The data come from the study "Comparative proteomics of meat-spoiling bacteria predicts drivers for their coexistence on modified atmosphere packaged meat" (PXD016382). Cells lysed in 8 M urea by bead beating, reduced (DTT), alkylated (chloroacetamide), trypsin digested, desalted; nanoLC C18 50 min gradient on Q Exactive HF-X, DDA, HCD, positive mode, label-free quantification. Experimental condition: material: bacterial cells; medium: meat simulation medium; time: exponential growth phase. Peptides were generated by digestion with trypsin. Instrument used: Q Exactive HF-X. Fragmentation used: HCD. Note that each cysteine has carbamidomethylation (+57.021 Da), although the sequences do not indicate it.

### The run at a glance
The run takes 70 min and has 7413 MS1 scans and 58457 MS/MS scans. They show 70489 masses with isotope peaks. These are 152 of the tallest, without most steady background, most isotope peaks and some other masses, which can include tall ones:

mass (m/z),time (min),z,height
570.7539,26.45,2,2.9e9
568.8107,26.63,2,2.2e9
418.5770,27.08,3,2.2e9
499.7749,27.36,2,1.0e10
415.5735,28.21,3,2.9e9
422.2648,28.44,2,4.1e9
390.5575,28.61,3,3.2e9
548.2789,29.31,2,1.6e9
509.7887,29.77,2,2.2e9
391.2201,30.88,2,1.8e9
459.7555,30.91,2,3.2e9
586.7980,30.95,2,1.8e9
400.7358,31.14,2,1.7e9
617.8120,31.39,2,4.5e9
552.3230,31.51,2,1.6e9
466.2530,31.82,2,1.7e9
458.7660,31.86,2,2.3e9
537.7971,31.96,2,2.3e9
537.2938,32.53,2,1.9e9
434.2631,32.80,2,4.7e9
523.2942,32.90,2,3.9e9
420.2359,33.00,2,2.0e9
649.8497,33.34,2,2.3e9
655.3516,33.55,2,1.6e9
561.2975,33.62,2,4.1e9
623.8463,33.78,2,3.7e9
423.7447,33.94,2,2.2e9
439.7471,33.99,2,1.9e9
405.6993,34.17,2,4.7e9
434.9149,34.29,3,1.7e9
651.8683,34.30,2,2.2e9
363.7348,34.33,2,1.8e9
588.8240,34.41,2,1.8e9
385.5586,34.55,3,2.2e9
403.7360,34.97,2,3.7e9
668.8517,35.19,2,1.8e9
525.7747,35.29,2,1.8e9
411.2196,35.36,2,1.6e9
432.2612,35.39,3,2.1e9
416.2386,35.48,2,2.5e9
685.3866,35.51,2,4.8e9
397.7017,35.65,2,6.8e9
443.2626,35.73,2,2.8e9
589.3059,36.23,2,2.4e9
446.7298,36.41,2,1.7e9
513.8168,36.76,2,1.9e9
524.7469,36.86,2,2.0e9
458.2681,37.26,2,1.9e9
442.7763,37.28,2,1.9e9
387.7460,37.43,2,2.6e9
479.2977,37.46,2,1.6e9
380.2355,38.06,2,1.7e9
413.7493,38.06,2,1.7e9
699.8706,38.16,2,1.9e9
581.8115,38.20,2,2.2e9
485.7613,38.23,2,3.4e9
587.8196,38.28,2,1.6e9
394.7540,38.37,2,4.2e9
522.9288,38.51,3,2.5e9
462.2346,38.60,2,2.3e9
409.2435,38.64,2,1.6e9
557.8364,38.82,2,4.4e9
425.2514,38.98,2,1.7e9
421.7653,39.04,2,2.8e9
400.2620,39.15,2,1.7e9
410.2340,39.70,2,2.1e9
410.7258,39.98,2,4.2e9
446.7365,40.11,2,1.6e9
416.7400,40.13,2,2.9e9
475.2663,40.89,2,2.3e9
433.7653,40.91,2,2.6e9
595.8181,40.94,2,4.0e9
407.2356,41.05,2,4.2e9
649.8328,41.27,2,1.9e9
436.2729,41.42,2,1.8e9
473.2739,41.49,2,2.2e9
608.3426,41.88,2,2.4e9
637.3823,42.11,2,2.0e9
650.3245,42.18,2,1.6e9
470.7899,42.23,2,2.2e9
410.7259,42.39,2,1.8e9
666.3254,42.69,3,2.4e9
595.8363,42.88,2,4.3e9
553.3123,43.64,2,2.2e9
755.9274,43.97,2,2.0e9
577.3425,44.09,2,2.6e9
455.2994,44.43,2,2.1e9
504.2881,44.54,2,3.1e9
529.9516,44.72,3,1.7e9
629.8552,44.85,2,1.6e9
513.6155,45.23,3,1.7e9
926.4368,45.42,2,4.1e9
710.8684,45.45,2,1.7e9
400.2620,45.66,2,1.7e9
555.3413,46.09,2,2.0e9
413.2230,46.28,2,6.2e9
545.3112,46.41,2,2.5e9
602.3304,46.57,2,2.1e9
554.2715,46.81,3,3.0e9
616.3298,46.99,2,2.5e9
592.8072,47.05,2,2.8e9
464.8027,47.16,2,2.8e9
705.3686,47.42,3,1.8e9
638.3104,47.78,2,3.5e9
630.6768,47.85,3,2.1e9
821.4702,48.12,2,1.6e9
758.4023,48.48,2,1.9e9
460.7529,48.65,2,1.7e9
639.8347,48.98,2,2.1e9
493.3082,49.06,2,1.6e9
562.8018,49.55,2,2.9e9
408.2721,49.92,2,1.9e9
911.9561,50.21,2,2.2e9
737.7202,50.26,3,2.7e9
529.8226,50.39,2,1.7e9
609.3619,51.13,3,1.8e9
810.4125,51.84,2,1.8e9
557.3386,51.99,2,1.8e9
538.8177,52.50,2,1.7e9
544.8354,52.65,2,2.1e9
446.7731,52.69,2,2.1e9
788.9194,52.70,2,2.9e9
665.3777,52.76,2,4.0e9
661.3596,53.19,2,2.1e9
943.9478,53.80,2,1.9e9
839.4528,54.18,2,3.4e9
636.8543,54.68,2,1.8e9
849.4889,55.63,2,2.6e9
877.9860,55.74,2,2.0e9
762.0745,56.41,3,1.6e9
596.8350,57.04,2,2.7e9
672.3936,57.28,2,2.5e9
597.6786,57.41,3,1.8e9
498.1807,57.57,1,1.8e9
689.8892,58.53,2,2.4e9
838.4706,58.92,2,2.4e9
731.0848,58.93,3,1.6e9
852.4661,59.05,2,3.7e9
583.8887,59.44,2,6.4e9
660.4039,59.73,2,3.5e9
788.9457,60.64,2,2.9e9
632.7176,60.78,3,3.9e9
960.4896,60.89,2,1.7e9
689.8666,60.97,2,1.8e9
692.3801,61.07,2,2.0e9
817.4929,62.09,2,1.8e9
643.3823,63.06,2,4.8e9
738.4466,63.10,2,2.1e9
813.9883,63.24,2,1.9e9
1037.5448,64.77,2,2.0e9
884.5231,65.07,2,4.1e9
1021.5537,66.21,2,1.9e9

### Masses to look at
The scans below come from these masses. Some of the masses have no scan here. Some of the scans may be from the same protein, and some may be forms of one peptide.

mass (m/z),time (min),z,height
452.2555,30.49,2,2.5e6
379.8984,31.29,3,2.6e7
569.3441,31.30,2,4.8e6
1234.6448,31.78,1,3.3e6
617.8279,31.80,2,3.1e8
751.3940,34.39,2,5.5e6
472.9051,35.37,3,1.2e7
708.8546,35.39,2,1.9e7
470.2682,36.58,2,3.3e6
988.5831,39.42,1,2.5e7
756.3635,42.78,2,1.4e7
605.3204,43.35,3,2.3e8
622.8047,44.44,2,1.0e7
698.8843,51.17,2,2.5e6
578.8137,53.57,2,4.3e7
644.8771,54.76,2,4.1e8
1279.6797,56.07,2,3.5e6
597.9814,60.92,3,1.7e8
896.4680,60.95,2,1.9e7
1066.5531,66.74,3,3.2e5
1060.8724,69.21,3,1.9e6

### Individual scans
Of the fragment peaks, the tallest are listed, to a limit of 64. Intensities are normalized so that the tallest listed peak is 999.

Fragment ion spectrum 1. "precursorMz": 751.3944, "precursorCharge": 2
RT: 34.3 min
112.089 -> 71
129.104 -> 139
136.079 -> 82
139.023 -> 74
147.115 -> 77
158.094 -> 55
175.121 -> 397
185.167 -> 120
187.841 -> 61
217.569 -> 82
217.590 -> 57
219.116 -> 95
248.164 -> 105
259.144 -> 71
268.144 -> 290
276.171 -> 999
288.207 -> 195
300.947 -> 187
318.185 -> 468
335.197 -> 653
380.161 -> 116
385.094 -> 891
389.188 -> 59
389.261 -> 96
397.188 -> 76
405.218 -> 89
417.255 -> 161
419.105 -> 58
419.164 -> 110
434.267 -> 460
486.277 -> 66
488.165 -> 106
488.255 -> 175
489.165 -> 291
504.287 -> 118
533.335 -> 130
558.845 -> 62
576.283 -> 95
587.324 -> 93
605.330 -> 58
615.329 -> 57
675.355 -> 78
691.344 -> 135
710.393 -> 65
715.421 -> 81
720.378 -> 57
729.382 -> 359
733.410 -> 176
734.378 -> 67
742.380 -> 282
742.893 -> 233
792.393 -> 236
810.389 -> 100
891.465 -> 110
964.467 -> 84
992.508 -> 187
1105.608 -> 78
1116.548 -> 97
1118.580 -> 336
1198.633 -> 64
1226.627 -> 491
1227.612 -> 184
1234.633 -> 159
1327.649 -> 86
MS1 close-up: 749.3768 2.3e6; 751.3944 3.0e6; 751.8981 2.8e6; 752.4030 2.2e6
Assigned peaks: 175.121 = y(1) +R | 276.171 = y(2) +T | 405.218 = y(3) +E | 691.344 = y(6) +GTQ | 792.393 = y(7) +T | 891.465 = y(8) +V | 992.508 = y(9) +T | 1105.608 = y(10) +I | 1234.633 = y(11) +E | 268.144 = b(2) +[Gln->pyro-Glu]-QR | 397.188 = b(3) +E | 710.393 = b(6) +ITV | 1226.627 = b(11) | 1327.649 = b(12) +T | 158.094 = y(1)-17 | 259.144 = y(2)-17 | 488.255 = y(9)-17(2+) | 380.161 = b(3)-17 | 742.380 = p-18(2+) | 112.089 = immonium R-17
Peptide candidates:
* [Gln->pyro-Glu]-QREITVTGTQETR (almost certain, 99%)
Protein: DNA-directed RNA polymerase subunit beta' (rpoC, P77839)

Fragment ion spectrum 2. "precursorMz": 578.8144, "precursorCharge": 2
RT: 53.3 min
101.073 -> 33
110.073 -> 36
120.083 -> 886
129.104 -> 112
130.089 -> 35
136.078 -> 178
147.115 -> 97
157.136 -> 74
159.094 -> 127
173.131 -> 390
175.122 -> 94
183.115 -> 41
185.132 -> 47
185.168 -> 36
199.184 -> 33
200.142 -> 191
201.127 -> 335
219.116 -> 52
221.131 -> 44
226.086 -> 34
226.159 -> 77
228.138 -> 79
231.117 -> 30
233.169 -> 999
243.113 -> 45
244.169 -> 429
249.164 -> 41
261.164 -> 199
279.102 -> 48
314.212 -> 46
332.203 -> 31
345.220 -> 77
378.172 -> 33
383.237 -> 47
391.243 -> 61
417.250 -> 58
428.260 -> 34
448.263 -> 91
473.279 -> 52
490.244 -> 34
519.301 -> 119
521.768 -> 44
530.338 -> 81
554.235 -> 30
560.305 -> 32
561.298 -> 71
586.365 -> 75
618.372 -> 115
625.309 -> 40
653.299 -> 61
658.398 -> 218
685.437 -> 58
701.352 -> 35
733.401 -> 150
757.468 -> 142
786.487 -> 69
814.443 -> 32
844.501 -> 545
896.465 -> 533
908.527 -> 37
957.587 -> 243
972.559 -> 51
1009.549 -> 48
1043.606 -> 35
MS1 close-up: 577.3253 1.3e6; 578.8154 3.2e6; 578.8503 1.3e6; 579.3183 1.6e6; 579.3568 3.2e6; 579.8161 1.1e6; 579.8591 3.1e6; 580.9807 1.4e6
Assigned peaks: 147.115 = y(1) +K | 244.169 = y(2) +P | 391.243 = y(3) +F | 448.263 = y(4) +G | 519.301 = y(5) +A | 618.372 = y(6) +V | 733.401 = y(7) +D | 896.465 = y(8) +Y | 1009.549 = y(9) +I | 261.164 = b(2) +FI | 129.104 = y(1)-18 | 130.089 = y(1)-17 | 226.159 = y(2)-18 | 233.169 = a(2) | 228.138 = internal-VAG | 279.102 = internal-YD | 378.172 = internal-YDV | 120.083 = immonium F | 136.078 = immonium Y
Peptide candidates:
* FIYDVAGFPK (almost certain, 99%)
Protein: Ferredoxin--NADP reductase (CNY62_07460, A0A1D2KG41)

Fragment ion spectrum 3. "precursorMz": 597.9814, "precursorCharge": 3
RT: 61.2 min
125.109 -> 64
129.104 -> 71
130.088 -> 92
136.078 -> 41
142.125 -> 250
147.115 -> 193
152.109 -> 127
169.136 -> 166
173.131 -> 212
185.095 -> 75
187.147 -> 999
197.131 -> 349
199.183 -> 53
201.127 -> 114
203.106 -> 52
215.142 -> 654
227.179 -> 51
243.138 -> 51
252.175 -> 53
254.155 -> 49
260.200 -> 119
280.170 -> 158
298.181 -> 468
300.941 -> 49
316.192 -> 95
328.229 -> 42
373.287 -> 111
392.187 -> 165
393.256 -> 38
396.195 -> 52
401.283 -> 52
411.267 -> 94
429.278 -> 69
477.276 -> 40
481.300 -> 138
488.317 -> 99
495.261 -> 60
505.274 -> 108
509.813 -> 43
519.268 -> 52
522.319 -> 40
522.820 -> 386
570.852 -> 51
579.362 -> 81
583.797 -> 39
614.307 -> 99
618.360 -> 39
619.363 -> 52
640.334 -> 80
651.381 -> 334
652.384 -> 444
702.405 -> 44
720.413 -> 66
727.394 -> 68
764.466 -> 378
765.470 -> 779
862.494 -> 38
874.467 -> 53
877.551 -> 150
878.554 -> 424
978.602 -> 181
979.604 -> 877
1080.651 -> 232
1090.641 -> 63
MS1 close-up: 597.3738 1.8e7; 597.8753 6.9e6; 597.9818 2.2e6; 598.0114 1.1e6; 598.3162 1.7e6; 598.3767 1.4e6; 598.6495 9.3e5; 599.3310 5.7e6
Assigned peaks: 614.307 = y(6) | 727.394 = y(7) +I | 874.467 = y(8) +F | 519.268 = y(9)(2+) +Y | 583.797 = y(10)(2+) +E | 640.334 = y(11)(2+) +L | 396.195 = b(4)-18 | 495.261 = b(5)-18 | 136.078 = immonium Y
Peptide candidates:
* EGLNVLEYFISSHGAR (highly likely, 90%)
Protein: DNA-directed RNA polymerase subunit beta' (rpoC, P77839)
Probably mixed in: LTTLIYDLIK (2+, m/z 596.87): 147.115 = y(1) | 215.142 = b(2) | 260.200 = y(2) | 316.192 = b(3) | 373.287 = y(3) | 429.278 = b(4) | 488.317 = y(4) | 651.381 = y(5) | 764.466 = y(6) | 877.551 = y(7) | 978.602 = y(8)

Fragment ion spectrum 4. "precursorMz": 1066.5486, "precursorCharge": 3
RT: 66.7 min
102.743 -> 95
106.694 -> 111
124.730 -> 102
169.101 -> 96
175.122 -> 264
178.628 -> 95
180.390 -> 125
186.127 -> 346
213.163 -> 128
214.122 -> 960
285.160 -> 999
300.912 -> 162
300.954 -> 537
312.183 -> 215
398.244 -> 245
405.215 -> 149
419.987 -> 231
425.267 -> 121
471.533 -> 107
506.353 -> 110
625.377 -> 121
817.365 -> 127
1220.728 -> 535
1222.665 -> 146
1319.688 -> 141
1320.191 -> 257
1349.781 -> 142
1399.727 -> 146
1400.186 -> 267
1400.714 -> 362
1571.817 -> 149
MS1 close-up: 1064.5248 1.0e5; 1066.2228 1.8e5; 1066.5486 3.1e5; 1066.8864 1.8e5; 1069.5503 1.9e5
Assigned peaks: 175.122 = y(1) +R | 312.183 = y(2) +H | 425.267 = y(3) +I | 1220.728 = y(11) | 1349.781 = y(12) +E | 1319.688 = y(25)(2+) | 214.122 = b(2) +NV | 285.160 = b(3) +A | 398.244 = b(4) +I | 186.127 = a(2) | 1320.191 = y(25)(2+)+i
Peptide candidates:
* NVAICGGGDSAVDWALM[Oxidation]LEPIAQSVSLIHR with an M+2 precursor (about even, 60%)
* NVAICGGGDSAVDW[Oxidation]ALMLEPIAQSVSLIHR with an M+2 precursor (less likely, 25%)
The doubt is over which residue is modified.
Protein: Ferredoxin--NADP reductase (CNY62_07460, A0A1D2KG41)

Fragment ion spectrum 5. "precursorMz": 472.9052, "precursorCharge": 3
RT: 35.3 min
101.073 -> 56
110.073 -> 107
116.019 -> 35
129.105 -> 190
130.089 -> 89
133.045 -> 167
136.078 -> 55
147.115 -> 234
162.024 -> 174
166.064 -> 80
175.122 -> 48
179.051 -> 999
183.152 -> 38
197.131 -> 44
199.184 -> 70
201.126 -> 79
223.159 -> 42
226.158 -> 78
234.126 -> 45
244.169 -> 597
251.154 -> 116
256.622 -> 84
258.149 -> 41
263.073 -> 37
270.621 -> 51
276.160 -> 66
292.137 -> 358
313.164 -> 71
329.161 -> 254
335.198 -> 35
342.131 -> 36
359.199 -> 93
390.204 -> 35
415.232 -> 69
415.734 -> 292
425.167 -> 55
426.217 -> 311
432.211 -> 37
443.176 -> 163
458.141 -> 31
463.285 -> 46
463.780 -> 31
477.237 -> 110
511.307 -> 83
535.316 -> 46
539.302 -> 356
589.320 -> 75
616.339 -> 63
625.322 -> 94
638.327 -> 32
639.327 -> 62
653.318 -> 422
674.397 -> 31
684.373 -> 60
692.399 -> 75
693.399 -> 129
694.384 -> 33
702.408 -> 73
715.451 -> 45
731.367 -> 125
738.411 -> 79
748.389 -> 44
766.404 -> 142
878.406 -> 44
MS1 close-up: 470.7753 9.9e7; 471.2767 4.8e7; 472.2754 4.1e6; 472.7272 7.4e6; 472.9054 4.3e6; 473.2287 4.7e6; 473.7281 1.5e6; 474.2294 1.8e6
Assigned peaks: 147.115 = y(1) +K | 244.169 = y(2) +P | 359.199 = y(3) +D | 616.339 = y(6) +GSI | 731.367 = y(7) +D | 878.406 = y(8) +M[Oxidation] | 329.161 = b(3) +RGD | 426.217 = b(4) +P | 539.302 = b(5) +L | 129.105 = y(1)-18 | 130.089 = y(1)-17 | 226.158 = y(2)-18 | 511.307 = a(5) | 258.149 = internal-GSI
Peptide candidates:
* RGDPLM[Oxidation]DGSIDPK (almost certain, 99%)
Protein: DNA-directed RNA polymerase subunit beta' (rpoC, P77839)

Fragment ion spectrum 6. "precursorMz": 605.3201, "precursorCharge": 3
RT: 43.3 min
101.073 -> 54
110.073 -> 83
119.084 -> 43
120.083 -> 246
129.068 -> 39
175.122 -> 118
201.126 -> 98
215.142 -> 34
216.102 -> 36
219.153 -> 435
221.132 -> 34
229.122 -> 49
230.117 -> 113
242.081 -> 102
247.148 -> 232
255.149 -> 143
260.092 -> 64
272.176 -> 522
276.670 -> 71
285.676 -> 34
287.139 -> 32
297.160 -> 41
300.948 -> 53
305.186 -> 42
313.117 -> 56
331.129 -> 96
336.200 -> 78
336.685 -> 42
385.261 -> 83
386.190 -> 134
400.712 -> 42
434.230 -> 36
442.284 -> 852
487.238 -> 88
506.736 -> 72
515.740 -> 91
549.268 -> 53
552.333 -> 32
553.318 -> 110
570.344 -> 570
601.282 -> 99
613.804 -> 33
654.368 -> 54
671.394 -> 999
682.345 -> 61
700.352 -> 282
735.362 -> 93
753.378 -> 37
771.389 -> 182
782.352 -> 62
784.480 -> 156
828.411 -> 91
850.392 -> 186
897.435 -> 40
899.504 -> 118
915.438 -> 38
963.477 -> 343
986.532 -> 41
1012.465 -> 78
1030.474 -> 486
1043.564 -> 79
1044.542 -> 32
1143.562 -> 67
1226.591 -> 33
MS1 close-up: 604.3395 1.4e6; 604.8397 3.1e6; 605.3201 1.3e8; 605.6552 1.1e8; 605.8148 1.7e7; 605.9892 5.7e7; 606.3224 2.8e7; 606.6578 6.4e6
Assigned peaks: 175.122 = y(1) +R | 272.176 = y(2) +P | 385.261 = y(3) +L | 442.284 = y(4) +G | 570.344 = y(5) +Q | 285.676 = y(5)(2+) | 671.394 = y(6) +T | 336.200 = y(6)(2+) | 784.480 = y(7) +I | 899.504 = y(8) +D | 986.532 = y(9) +S | 1043.564 = y(10) +G | 386.190 = b(3) +TFH | 487.238 = b(4) +T | 601.282 = b(6) +GG | 700.352 = b(7) +V | 771.389 = b(8) +A | 828.411 = b(9) +G | 915.438 = b(10) +S | 1030.474 = b(11) +D | 515.740 = b(11)(2+) | 1143.562 = b(12) +I | 255.149 = y(2)-17 | 553.318 = y(5)-17 | 654.368 = y(6)-17 | 682.345 = b(7)-18 | 753.378 = b(8)-18 | 897.435 = b(10)-18 | 1012.465 = b(11)-18 | 506.736 = b(11)-18(2+) | 1226.591 = b(13)-18 | 613.804 = b(13)-18(2+) | 221.132 = a(2) | 129.068 = internal-AG | 201.126 = internal-DI-28 | 215.142 = internal-IT | 216.102 = internal-TGG | 229.122 = internal-DI | 230.117 = internal-TQ | 242.081 = internal-GSD-18 | 260.092 = internal-GSD | 287.139 = internal-TQG | 331.129 = internal-AGSD | 101.073 = immonium Q | 110.073 = immonium H | 120.083 = immonium F
Peptide candidates:
* TFHTGGVAGSDITQGLPR (almost certain, 99%)
Protein: DNA-directed RNA polymerase subunit beta' (rpoC, P77839)
Probably mixed in: FVIDSVDETGK (2+, m/z 605.31): 247.148 = b(2) | 305.186 = y(3) | 434.230 = y(4) | 735.362 = y(7) | 850.392 = y(8) | 963.477 = y(9)

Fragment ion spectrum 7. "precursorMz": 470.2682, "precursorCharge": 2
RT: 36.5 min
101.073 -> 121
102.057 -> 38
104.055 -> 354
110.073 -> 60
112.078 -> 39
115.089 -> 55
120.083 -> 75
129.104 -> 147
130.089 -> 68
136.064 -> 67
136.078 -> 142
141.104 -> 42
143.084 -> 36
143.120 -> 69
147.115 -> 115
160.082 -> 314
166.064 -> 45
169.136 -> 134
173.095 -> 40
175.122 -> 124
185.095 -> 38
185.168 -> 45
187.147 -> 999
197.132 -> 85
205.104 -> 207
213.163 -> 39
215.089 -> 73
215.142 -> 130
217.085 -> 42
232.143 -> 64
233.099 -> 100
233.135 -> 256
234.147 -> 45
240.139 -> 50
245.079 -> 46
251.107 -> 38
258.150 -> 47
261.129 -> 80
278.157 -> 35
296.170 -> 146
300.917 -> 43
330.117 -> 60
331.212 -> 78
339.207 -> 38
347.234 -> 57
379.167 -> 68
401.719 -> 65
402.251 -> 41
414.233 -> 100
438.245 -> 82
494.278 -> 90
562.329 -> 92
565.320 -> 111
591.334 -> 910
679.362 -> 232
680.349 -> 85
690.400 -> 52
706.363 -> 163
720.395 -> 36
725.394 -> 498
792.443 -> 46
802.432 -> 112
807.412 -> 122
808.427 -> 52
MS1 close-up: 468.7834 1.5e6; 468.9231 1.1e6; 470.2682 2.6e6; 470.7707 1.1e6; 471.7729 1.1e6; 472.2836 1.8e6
Assigned peaks: 147.115 = y(1) +K | 562.329 = y(5) | 725.394 = y(6) +Y | 215.142 = b(2) +TL | 129.104 = y(1)-18 | 130.089 = y(1)-17 | 197.132 = b(2)-18 | 187.147 = a(2) | 136.078 = immonium Y
Peptide candidates:
* TLYSLTNK (almost certain, 98%)
Protein: Aldose 1-epimerase (CKN69_06425, A0A7Z8D099, Carnobacterium divergens)
Probably mixed in: M[Oxidation]LNYNIR (2+, m/z 470.25): 175.122 = y(1) | 261.129 = b(2) | 402.251 = y(3) | 565.320 = y(4) | 679.362 = y(5) | 792.443 = y(6)

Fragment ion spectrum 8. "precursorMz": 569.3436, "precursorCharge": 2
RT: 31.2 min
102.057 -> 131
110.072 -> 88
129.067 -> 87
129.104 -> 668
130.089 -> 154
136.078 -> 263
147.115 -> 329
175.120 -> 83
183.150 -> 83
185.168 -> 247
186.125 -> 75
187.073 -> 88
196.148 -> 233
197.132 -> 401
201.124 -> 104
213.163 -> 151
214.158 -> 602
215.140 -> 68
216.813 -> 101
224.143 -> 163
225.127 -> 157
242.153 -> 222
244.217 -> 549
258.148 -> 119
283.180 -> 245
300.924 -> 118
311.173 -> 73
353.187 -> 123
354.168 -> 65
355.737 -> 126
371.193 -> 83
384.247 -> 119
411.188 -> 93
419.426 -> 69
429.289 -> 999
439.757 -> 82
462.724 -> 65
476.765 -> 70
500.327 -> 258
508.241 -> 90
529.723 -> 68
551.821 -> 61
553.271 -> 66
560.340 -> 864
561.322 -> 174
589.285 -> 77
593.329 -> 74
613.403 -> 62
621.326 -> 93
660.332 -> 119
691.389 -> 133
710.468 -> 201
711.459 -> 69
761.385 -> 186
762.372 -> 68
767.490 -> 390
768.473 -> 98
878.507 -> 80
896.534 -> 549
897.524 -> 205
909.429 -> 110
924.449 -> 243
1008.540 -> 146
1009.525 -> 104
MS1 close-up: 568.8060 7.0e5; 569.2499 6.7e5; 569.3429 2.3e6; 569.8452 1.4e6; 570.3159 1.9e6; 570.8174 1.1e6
Assigned peaks: 147.115 = y(1) +K | 429.289 = y(4) +PGK | 500.327 = y(5) +A | 710.468 = y(7) +PL | 355.737 = y(7)(2+) | 767.490 = y(8) +G | 384.247 = y(8)(2+) | 896.534 = y(9) +E | 242.153 = b(2) +QI | 129.104 = y(1)-18 | 130.089 = y(1)-17 | 224.143 = b(2)-18 | 225.127 = b(2)-17 | 353.187 = b(3)-18 | 354.168 = b(3)-17 | 691.389 = b(7)-18 | 214.158 = a(2) | 560.340 = p-18(2+) | 186.125 = internal-GK | 187.073 = internal-EG | 283.180 = internal-PGK | 102.057 = immonium E
Peptide candidates:
* QIEGPLAPGKK (almost certain, 99%)
Protein: Orotate phosphoribosyltransferase (pyrE, A0A1D2LXV8)

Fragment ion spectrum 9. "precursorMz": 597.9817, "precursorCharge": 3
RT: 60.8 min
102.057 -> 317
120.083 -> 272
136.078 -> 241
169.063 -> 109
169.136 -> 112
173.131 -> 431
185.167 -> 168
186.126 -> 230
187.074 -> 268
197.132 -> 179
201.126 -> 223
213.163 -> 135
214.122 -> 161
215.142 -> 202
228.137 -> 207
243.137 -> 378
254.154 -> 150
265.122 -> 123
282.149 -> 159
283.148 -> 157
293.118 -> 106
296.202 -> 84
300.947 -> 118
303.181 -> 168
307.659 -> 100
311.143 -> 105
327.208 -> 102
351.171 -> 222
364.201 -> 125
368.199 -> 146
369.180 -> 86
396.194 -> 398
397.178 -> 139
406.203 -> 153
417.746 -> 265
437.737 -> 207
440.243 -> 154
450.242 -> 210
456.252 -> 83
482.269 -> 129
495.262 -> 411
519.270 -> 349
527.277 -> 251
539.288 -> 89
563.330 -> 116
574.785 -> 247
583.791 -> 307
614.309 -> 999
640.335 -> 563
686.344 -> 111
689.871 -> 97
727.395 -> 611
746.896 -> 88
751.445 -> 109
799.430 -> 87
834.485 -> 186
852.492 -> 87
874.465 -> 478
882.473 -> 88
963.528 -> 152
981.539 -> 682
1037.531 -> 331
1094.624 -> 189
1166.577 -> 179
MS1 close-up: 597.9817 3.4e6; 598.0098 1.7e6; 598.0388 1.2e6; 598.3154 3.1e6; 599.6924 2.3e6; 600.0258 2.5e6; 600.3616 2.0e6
Same precursor as scan 3 and at about the same time. The peaks in common include scan 3's y(6), y(7), y(8), y(9)(2+), y(10)(2+) and y(11)(2+).
Assigned peaks: 303.181 = y(3) +GAR | 440.243 = y(4) +H | 527.277 = y(5) +S | 614.309 = y(6) +S | 307.659 = y(6)(2+) | 727.395 = y(7) +I | 364.201 = y(7)(2+) | 874.465 = y(8) +F | 437.737 = y(8)(2+) | 1037.531 = y(9) +Y | 519.270 = y(9)(2+) | 1166.577 = y(10) +E | 583.791 = y(10)(2+) | 640.335 = y(11)(2+) +L | 689.871 = y(12)(2+) +V | 746.896 = y(13)(2+) +N | 187.074 = b(2) +EG | 574.785 = y(10)-18(2+) | 169.063 = b(2)-18 | 282.149 = b(3)-18 | 396.194 = b(4)-18 | 397.178 = b(4)-17 | 495.262 = b(5)-18 | 102.057 = a(1) | 173.131 = internal-IS-28 | 185.167 = internal-VL-28 | 186.126 = internal-NV-28 | 201.126 = internal-IS | 213.163 = internal-VL | 214.122 = internal-NV | 215.142 = internal-LE-28 | 228.137 = internal-LN | 243.137 = internal-LE | 265.122 = internal-EY-28 | 283.148 = internal-YF-28 | 293.118 = internal-EY | 311.143 = internal-YF | 327.208 = internal-LNV | 406.203 = internal-LEY | 456.252 = internal-NVLE | 120.083 = immonium F | 136.078 = immonium Y
Peptide candidates:
* EGLNVLEYFISSHGAR (almost certain, 99%)
Protein: DNA-directed RNA polymerase subunit beta' (rpoC, P77839)

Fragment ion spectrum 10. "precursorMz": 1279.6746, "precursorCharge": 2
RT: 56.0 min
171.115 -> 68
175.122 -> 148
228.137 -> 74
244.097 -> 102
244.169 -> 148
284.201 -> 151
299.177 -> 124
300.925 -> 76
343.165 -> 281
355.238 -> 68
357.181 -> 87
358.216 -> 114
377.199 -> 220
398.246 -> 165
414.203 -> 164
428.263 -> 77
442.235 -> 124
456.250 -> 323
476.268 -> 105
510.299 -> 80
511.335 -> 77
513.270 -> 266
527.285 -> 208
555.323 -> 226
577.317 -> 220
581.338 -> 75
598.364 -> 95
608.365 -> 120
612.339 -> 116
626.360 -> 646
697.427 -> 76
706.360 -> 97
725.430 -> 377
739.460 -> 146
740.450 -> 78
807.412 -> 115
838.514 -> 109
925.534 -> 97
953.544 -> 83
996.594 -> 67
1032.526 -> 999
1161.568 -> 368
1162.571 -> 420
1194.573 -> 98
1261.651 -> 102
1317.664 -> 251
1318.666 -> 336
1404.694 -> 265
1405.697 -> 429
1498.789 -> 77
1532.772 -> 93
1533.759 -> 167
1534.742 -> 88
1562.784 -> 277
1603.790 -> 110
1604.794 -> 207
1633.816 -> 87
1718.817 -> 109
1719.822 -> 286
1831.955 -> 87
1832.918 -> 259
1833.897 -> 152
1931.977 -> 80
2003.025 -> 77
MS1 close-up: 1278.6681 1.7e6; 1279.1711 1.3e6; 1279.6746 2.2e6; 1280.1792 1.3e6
Assigned peaks: 244.169 = y(2) +PK | 358.216 = y(3) +N | 1194.573 = y(10) | 1562.784 = y(14) | 1633.816 = y(15) +A | 171.115 = b(2) +VA | 284.201 = b(3) +L | 996.594 = b(11) | 1498.789 = y(14)-64
Peptide candidates:
* VALIATGLGEAPTAVNNAM[Oxidation]NYINPK (highly likely, 85%)
Protein: Ferredoxin--NADP reductase (CNY62_07460, A0A1D2KG41)

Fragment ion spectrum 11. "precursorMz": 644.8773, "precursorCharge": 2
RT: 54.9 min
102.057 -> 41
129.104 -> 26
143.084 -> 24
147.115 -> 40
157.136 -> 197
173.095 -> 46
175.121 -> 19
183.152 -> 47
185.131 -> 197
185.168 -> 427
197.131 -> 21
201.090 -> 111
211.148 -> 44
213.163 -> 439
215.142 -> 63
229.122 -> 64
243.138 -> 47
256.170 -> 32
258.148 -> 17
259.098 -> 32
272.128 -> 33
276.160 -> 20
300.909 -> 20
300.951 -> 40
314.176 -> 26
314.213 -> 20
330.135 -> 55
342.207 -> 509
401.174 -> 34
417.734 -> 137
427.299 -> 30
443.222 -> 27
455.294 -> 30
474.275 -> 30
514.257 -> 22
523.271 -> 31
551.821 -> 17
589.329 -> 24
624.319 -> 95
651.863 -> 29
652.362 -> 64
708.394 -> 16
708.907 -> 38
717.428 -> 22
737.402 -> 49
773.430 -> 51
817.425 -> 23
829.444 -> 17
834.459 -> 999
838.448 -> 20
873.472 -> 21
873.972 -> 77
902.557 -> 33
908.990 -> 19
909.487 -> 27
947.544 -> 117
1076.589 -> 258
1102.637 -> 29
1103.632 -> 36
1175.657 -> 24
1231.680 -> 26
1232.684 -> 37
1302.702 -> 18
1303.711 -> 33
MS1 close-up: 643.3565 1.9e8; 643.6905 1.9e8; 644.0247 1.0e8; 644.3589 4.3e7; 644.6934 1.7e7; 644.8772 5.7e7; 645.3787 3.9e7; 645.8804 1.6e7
Assigned peaks: 175.121 = y(1) +R | 523.271 = y(4) +SNF | 624.319 = y(5) +T | 737.402 = y(6) +I | 834.459 = y(7) +P | 417.734 = y(7)(2+) | 947.544 = y(8) +L | 474.275 = y(8)(2+) | 1076.589 = y(9) +E | 1175.657 = y(10) +V | 213.163 = b(2) +IV | 342.207 = b(3) +E | 455.294 = b(4) +L | 817.425 = y(7)-17 | 185.168 = a(2) | 314.213 = a(3) | 427.299 = a(4) | 183.152 = internal-LP-28 | 197.131 = internal-IT-18 | 211.148 = internal-LP | 215.142 = internal-IT | 229.122 = internal-VE | 243.138 = internal-EL | 102.057 = immonium E
Peptide candidates:
* IVELPITSNFR (almost certain, 99%)
Protein: DNA-directed RNA polymerase subunit beta' (rpoC, P77839)

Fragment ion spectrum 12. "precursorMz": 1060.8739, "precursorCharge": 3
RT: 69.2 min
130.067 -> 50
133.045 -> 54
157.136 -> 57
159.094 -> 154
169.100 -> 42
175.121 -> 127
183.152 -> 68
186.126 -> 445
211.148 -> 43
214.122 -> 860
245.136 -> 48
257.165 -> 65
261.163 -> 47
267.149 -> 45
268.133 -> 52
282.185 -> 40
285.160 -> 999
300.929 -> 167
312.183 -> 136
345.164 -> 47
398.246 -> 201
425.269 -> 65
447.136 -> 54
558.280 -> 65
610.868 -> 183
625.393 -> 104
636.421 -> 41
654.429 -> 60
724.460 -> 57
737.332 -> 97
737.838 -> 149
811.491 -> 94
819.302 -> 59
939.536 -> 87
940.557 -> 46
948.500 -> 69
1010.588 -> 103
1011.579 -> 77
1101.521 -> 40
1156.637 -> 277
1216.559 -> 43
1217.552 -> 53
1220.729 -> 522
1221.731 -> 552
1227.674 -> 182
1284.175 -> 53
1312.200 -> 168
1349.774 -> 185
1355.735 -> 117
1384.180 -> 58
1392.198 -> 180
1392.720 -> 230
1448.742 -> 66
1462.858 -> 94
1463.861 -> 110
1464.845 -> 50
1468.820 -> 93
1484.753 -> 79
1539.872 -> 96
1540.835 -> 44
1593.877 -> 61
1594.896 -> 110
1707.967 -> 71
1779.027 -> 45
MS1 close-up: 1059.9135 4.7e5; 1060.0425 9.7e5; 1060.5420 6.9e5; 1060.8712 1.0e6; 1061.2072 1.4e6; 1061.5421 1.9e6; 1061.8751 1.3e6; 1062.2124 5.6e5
Assigned peaks: -
Peptide candidates: unassigned

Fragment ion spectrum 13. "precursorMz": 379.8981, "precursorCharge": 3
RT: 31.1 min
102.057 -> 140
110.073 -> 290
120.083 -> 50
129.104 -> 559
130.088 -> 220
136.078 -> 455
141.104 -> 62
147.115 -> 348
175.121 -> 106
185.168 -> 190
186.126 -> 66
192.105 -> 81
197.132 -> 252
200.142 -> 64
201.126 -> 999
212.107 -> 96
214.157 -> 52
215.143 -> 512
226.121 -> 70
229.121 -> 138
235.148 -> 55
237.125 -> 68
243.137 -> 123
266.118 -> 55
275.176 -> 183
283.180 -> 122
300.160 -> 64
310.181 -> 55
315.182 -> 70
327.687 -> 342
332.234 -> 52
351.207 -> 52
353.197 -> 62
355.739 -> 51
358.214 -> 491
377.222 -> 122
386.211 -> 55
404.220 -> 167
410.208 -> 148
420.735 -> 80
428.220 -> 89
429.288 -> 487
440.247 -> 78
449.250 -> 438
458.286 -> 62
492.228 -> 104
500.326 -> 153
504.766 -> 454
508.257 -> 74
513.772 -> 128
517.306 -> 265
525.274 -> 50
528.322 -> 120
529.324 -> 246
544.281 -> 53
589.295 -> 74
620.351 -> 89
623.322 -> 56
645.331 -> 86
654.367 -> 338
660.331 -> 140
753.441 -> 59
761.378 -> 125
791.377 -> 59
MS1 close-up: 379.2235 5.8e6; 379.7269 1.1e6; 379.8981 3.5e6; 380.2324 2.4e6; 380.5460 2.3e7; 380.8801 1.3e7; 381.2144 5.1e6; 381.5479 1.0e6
Same neutral mass as scan 8, in a different charge state and at about the same time. Shared peaks include that scan's y(1), y(4), y(5) and y(7)(2+).
Assigned peaks: 147.115 = y(1) +K | 332.234 = y(3) +GK | 429.288 = y(4) +P | 500.326 = y(5) +A | 355.739 = y(7)(2+) +PL | 428.220 = b(4) | 525.274 = b(5) +P | 129.104 = y(1)-18 | 130.088 = y(1)-17 | 410.208 = b(4)-18 | 620.351 = b(6)-18 | 214.157 = a(2) | 226.121 = internal-APG | 283.180 = internal-PGK | 102.057 = immonium E
Peptide candidates:
* QIEGPLAPGKK (almost certain, 99%)
Protein: Orotate phosphoribosyltransferase (pyrE, A0A1D2LXV8)
Probably mixed in: LEGSVHIEGAK (3+, m/z 380.55): 243.137 = b(2) | 275.176 = y(3) | 300.160 = b(3) | 404.220 = y(4) | 517.306 = y(5) | 623.322 = b(6) | 654.367 = y(6) | 753.441 = y(7)

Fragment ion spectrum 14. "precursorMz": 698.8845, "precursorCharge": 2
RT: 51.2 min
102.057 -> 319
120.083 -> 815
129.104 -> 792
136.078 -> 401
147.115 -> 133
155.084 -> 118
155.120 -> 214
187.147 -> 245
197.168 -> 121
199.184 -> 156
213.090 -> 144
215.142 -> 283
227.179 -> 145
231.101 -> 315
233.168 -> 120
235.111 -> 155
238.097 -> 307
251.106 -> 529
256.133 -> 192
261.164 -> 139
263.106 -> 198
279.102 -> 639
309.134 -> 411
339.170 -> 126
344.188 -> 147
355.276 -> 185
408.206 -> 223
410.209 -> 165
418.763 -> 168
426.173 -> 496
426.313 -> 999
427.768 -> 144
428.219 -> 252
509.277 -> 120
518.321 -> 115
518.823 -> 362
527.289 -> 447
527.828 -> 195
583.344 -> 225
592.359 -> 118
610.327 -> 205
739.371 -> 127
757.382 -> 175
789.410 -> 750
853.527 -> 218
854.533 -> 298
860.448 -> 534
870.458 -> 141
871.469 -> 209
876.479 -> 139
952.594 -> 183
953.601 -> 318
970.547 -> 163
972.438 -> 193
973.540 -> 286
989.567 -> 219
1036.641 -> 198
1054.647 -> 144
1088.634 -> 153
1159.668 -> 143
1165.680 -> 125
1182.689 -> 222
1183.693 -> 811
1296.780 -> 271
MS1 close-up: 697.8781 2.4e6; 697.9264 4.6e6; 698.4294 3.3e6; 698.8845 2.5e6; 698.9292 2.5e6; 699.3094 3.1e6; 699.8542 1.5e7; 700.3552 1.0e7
Assigned peaks: 147.115 = y(1) +K | 876.479 = y(8) | 989.567 = y(9) +I | 1088.634 = y(10) +V | 1159.668 = y(11) +A | 238.097 = b(2) +[Carbamyl]-GH | 309.134 = b(3) +A | 408.206 = b(4) +V | 129.104 = y(1)-18 | 102.057 = immonium E
Peptide candidates:
* [Carbamyl]-GHAVITELTGEVK (less likely, 35%)
Protein: DNA-directed RNA polymerase subunit beta' (rpoC, P77839), if the peptide is right

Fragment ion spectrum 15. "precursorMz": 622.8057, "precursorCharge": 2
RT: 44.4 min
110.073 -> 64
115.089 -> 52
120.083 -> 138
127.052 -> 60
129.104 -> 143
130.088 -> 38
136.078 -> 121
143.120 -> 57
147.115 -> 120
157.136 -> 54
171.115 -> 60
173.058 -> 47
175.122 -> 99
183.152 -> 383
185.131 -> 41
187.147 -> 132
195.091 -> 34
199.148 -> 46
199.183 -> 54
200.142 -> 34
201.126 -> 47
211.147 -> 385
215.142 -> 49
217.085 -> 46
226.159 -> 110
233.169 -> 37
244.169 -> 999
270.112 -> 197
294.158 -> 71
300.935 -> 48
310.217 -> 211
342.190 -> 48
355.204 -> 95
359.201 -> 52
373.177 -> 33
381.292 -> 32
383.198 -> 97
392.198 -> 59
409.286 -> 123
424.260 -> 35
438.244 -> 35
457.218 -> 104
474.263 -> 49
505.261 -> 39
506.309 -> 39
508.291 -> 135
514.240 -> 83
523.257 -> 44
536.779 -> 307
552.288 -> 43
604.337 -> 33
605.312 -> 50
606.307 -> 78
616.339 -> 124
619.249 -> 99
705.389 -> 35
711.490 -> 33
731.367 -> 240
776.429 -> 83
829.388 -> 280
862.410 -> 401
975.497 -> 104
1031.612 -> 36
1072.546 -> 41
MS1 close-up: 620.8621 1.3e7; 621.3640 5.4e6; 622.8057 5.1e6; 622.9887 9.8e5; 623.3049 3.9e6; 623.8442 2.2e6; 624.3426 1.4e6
Compared with scan 5, this peptide measures about 172.10 Da lighter. Shared peaks include that scan's y(1), y(2), y(3), y(6) and y(7).
Assigned peaks: 147.115 = y(1) +K | 244.169 = y(2) +P | 359.201 = y(3) +D | 616.339 = y(6) +GSI | 731.367 = y(7) +D | 862.410 = y(8) +M | 975.497 = y(9) +L | 1072.546 = y(10) +P | 536.779 = y(10)(2+) | 173.058 = b(2) +GD | 270.112 = b(3) +P | 383.198 = b(4) +L | 514.240 = b(5) +M | 129.104 = y(1)-18 | 130.088 = y(1)-17 | 226.159 = y(2)-18 | 355.204 = a(4) | 342.190 = internal-PLM | 373.177 = internal-DGSI | 457.218 = internal-DPLM
Peptide candidates:
* GDPLMDGSIDPK (almost certain, 99%)
Protein: DNA-directed RNA polymerase subunit beta' (rpoC, P77839)

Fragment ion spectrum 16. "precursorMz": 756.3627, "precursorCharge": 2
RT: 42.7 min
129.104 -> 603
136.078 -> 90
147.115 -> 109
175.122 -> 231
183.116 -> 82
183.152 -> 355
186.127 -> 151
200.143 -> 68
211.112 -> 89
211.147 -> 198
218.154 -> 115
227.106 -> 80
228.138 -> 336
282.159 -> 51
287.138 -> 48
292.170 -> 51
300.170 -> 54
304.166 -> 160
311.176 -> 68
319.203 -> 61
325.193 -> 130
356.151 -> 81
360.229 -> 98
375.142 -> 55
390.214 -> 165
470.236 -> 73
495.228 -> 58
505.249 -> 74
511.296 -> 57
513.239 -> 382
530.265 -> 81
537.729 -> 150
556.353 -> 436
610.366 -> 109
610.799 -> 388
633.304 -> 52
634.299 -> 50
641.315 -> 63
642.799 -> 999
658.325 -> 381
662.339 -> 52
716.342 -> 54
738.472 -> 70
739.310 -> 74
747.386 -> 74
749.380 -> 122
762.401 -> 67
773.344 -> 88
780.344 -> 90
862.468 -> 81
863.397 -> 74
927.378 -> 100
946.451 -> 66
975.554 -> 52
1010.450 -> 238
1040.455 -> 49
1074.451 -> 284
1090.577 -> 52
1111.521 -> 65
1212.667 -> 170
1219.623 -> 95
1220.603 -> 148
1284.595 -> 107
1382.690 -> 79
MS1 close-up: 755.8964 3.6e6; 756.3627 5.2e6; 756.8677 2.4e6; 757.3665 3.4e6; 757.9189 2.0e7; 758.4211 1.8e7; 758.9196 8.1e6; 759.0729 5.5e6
Assigned peaks: 175.122 = y(1) +R | 390.214 = y(4) +SGA | 505.249 = y(5) +D | 633.304 = y(6) +Q | 780.344 = y(7) +M[Oxidation] | 927.378 = y(8) +M[Oxidation] | 1074.451 = y(9) +F | 537.729 = y(9)(2+) | 1284.595 = y(11) +PI | 642.799 = y(11)(2+) | 228.138 = b(2) +LN | 325.193 = b(3) +P | 716.342 = y(7)-64 | 1010.450 = y(9)-64 | 610.799 = y(11)-64(2+) | 211.112 = b(2)-17 | 200.143 = a(2)
Peptide candidates:
* LNPIFM[Oxidation]M[Oxidation]QDSGAR (almost certain, 99%)
Protein: DNA-directed RNA polymerase subunit beta' (rpoC, P77839)
Probably mixed in: KYEDLLAETETAK (2+, m/z 755.90): 147.115 = y(1) | 218.154 = y(2) | 292.170 = b(2) | 319.203 = y(3) | 749.380 = y(7) | 862.468 = y(8) | 975.554 = y(9) | 1090.577 = y(10) | 1219.623 = y(11) | 1382.690 = y(12)

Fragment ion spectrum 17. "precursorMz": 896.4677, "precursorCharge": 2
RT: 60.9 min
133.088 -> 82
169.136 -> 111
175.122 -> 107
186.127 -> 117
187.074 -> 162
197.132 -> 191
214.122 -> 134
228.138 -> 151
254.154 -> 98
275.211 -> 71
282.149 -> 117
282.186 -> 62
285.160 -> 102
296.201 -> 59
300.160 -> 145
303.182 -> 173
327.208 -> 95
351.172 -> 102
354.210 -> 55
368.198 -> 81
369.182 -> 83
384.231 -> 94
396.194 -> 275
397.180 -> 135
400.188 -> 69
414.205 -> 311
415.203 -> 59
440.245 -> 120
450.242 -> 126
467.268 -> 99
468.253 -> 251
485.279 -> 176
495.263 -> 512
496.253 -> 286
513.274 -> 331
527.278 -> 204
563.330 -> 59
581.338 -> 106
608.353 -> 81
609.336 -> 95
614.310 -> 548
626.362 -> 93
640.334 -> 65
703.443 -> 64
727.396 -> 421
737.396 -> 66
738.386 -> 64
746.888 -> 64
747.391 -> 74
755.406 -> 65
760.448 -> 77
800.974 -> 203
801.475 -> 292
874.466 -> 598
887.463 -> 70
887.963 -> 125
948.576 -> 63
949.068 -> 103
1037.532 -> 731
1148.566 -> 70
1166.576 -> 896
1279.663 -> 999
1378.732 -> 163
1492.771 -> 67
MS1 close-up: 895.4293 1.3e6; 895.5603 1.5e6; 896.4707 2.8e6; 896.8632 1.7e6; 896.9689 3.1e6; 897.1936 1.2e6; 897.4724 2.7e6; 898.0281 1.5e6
Same neutral mass as scan 3, at another charge and at about the same time. The peaks in common include that scan's y(6), y(7), y(8) and y(11)(2+).
Assigned peaks: 175.122 = y(1) +R | 303.182 = y(3) +GA | 440.245 = y(4) +H | 527.278 = y(5) +S | 614.310 = y(6) +S | 727.396 = y(7) +I | 874.466 = y(8) +F | 1037.532 = y(9) +Y | 1166.576 = y(10) +E | 1279.663 = y(11) +L | 640.334 = y(11)(2+) | 1378.732 = y(12) +V | 1492.771 = y(13) +N | 746.888 = y(13)(2+) | 187.074 = b(2) +EG | 300.160 = b(3) +L | 414.205 = b(4) +N | 513.274 = b(5) +V | 626.362 = b(6) +L | 755.406 = b(7) +E | 1148.566 = y(10)-18 | 282.149 = b(3)-18 | 396.194 = b(4)-18 | 397.180 = b(4)-17 | 495.263 = b(5)-18 | 496.253 = b(5)-17 | 608.353 = b(6)-18 | 609.336 = b(6)-17 | 737.396 = b(7)-18 | 485.279 = a(5) | 887.463 = p-18(2+) | 887.963 = p-17(2+) | 186.127 = internal-NV-28 | 214.122 = internal-NV | 228.138 = internal-LN | 285.160 = internal-GLN | 327.208 = internal-LNV | 384.231 = internal-GLNV | 747.391 = y(13)(2+)+i
Peptide candidates:
* EGLNVLEYFISSHGAR (almost certain, 99%)
Protein: DNA-directed RNA polymerase subunit beta' (rpoC, P77839)

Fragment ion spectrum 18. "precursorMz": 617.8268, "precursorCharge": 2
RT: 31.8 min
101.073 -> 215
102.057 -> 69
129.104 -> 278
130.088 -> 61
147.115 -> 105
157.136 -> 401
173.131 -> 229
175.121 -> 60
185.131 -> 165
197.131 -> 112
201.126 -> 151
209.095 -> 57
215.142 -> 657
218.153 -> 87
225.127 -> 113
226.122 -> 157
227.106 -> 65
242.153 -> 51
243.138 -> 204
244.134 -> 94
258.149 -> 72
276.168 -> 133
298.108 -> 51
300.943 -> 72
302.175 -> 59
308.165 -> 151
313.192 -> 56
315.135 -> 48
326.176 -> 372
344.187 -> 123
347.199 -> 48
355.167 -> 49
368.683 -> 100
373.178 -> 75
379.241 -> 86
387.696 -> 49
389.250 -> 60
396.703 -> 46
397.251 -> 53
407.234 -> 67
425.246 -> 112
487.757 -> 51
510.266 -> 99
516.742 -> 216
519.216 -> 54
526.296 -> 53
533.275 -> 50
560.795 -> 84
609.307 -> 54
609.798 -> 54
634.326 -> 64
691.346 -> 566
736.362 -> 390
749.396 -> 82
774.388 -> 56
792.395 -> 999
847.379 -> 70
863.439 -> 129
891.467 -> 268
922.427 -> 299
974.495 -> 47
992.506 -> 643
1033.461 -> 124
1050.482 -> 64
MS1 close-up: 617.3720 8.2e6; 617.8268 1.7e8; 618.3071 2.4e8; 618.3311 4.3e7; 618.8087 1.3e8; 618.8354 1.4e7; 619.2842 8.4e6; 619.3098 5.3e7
Against scan 1, the neutral mass is about 267.14 Da lighter. The peaks in common include scan 1's y(1), y(2), y(6), y(7), y(8) and y(9).
Assigned peaks: 175.121 = y(1) +R | 276.168 = y(2) +T | 533.275 = y(4) +QE | 634.326 = y(5) +T | 691.346 = y(6) +G | 792.395 = y(7) +T | 396.703 = y(7)(2+) | 891.467 = y(8) +V | 992.506 = y(9) +T | 243.138 = b(2) +EI | 344.187 = b(3) +T | 774.388 = y(7)-18 | 387.696 = y(7)-18(2+) | 974.495 = y(9)-18 | 487.757 = y(9)-18(2+) | 225.127 = b(2)-18 | 326.176 = b(3)-18 | 425.246 = b(4)-18 | 526.296 = b(5)-18 | 102.057 = a(1) | 215.142 = a(2) | 609.307 = p-17(2+) | 173.131 = internal-TV-28 | 201.126 = internal-TV | 258.149 = internal-VTG | 302.175 = internal-TVT | 101.073 = immonium Q
Peptide candidates:
* EITVTGTQETR (almost certain, 99%)
Protein: DNA-directed RNA polymerase subunit beta' (rpoC, P77839)
Probably mixed in: ALQGEPEYEAK (2+, m/z 617.81): 147.115 = y(1) | 185.131 = b(2) | 218.153 = y(2) | 313.192 = b(3) | 347.199 = y(3) | 510.266 = y(4) | 736.362 = y(6) | 922.427 = y(8) | 1050.482 = y(9)

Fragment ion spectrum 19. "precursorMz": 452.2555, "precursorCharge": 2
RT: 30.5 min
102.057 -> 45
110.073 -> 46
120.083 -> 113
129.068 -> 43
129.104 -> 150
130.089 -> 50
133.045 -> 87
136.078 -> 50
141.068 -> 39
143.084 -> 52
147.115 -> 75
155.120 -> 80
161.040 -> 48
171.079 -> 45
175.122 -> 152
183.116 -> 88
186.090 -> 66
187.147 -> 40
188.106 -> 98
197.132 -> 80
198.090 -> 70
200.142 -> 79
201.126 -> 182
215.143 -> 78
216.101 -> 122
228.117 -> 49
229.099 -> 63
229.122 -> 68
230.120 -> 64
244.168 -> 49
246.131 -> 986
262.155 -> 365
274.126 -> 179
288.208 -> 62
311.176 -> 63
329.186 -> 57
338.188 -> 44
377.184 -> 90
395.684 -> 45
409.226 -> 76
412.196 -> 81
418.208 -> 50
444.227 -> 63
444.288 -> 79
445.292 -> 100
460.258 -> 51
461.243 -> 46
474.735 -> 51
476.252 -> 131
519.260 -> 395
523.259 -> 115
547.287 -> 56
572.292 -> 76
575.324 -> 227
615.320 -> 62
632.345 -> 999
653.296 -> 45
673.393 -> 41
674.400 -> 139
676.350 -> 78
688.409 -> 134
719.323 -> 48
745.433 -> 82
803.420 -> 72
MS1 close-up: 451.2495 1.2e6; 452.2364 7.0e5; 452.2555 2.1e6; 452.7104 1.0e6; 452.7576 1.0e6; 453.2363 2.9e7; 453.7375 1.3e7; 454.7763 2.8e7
Assigned peaks: 175.122 = y(1) +R | 262.155 = y(2) +S | 377.184 = y(3) +N[Deamidated] | 476.252 = y(4) +V | 575.324 = y(5) +V | 688.409 = y(6) +I | 216.101 = b(2) +NT | 329.186 = b(3) +I | 230.120 = y(4)-17(2+) | 198.090 = b(2)-18 | 311.176 = b(3)-18 | 188.106 = a(2)
Peptide candidates:
* NTIVVN[Deamidated]SR (almost certain, 99%)
Protein: Ferredoxin--NADP reductase (CNY62_07460, A0A1D2KG41)

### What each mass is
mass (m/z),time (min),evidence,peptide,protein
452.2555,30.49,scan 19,NTIVVN[Deamidated]SR,Ferredoxin--NADP reductase (A0A1D2KG41)
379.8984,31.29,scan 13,QIEGPLAPGKK,pyrE
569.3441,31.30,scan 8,QIEGPLAPGKK,pyrE
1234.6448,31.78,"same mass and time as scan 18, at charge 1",EITVTGTQETR,rpoC
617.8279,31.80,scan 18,EITVTGTQETR,rpoC
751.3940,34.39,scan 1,[Gln->pyro-Glu]-QREITVTGTQETR,rpoC
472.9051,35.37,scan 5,RGDPLM[Oxidation]DGSIDPK,rpoC
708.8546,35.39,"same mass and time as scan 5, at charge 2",RGDPLM[Oxidation]DGSIDPK,rpoC
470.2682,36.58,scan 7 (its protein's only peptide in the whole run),TLYSLTNK,Aldose 1-epimerase (A0A7Z8D099) (rests on one peptide)
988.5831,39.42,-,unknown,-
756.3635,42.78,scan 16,LNPIFM[Oxidation]M[Oxidation]QDSGAR,rpoC
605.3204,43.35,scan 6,TFHTGGVAGSDITQGLPR,rpoC
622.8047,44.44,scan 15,GDPLMDGSIDPK,rpoC
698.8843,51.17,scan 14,[Carbamyl]-GHAVITELTGEVK (only a guess),"rpoC, if the peptide is right"
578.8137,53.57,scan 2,FIYDVAGFPK,Ferredoxin--NADP reductase (A0A1D2KG41)
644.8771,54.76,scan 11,IVELPITSNFR,rpoC
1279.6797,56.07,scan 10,VALIATGLGEAPTAVNNAM[Oxidation]NYINPK,Ferredoxin--NADP reductase (A0A1D2KG41)
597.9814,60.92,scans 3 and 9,EGLNVLEYFISSHGAR,rpoC
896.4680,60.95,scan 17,EGLNVLEYFISSHGAR,rpoC
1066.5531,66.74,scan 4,NVAICGGGDSAVDWALM[Oxidation]LEPIAQSVSLIHR with an M+2 precursor (site uncertain),Ferredoxin--NADP reductase (A0A1D2KG41)
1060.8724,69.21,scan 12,unknown,-

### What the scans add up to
- Scans 1, 3, 5, 6, 9, 11, 15, 16, 17 and 18: 8 peptides of DNA-directed RNA polymerase subunit beta' (rpoC, P77839). These scans cover residues 723-735, 758-784, 938-955, 988-1000 and 1020-1032 of its 1053 residues. Scan 14 may belong here too.
- Scans 2, 4, 10 and 19: 4 peptides of Ferredoxin--NADP reductase (CNY62_07460, A0A1D2KG41). These scans cover residues 60-69, 162-191, 273-280 and 301-325 of its 339 residues.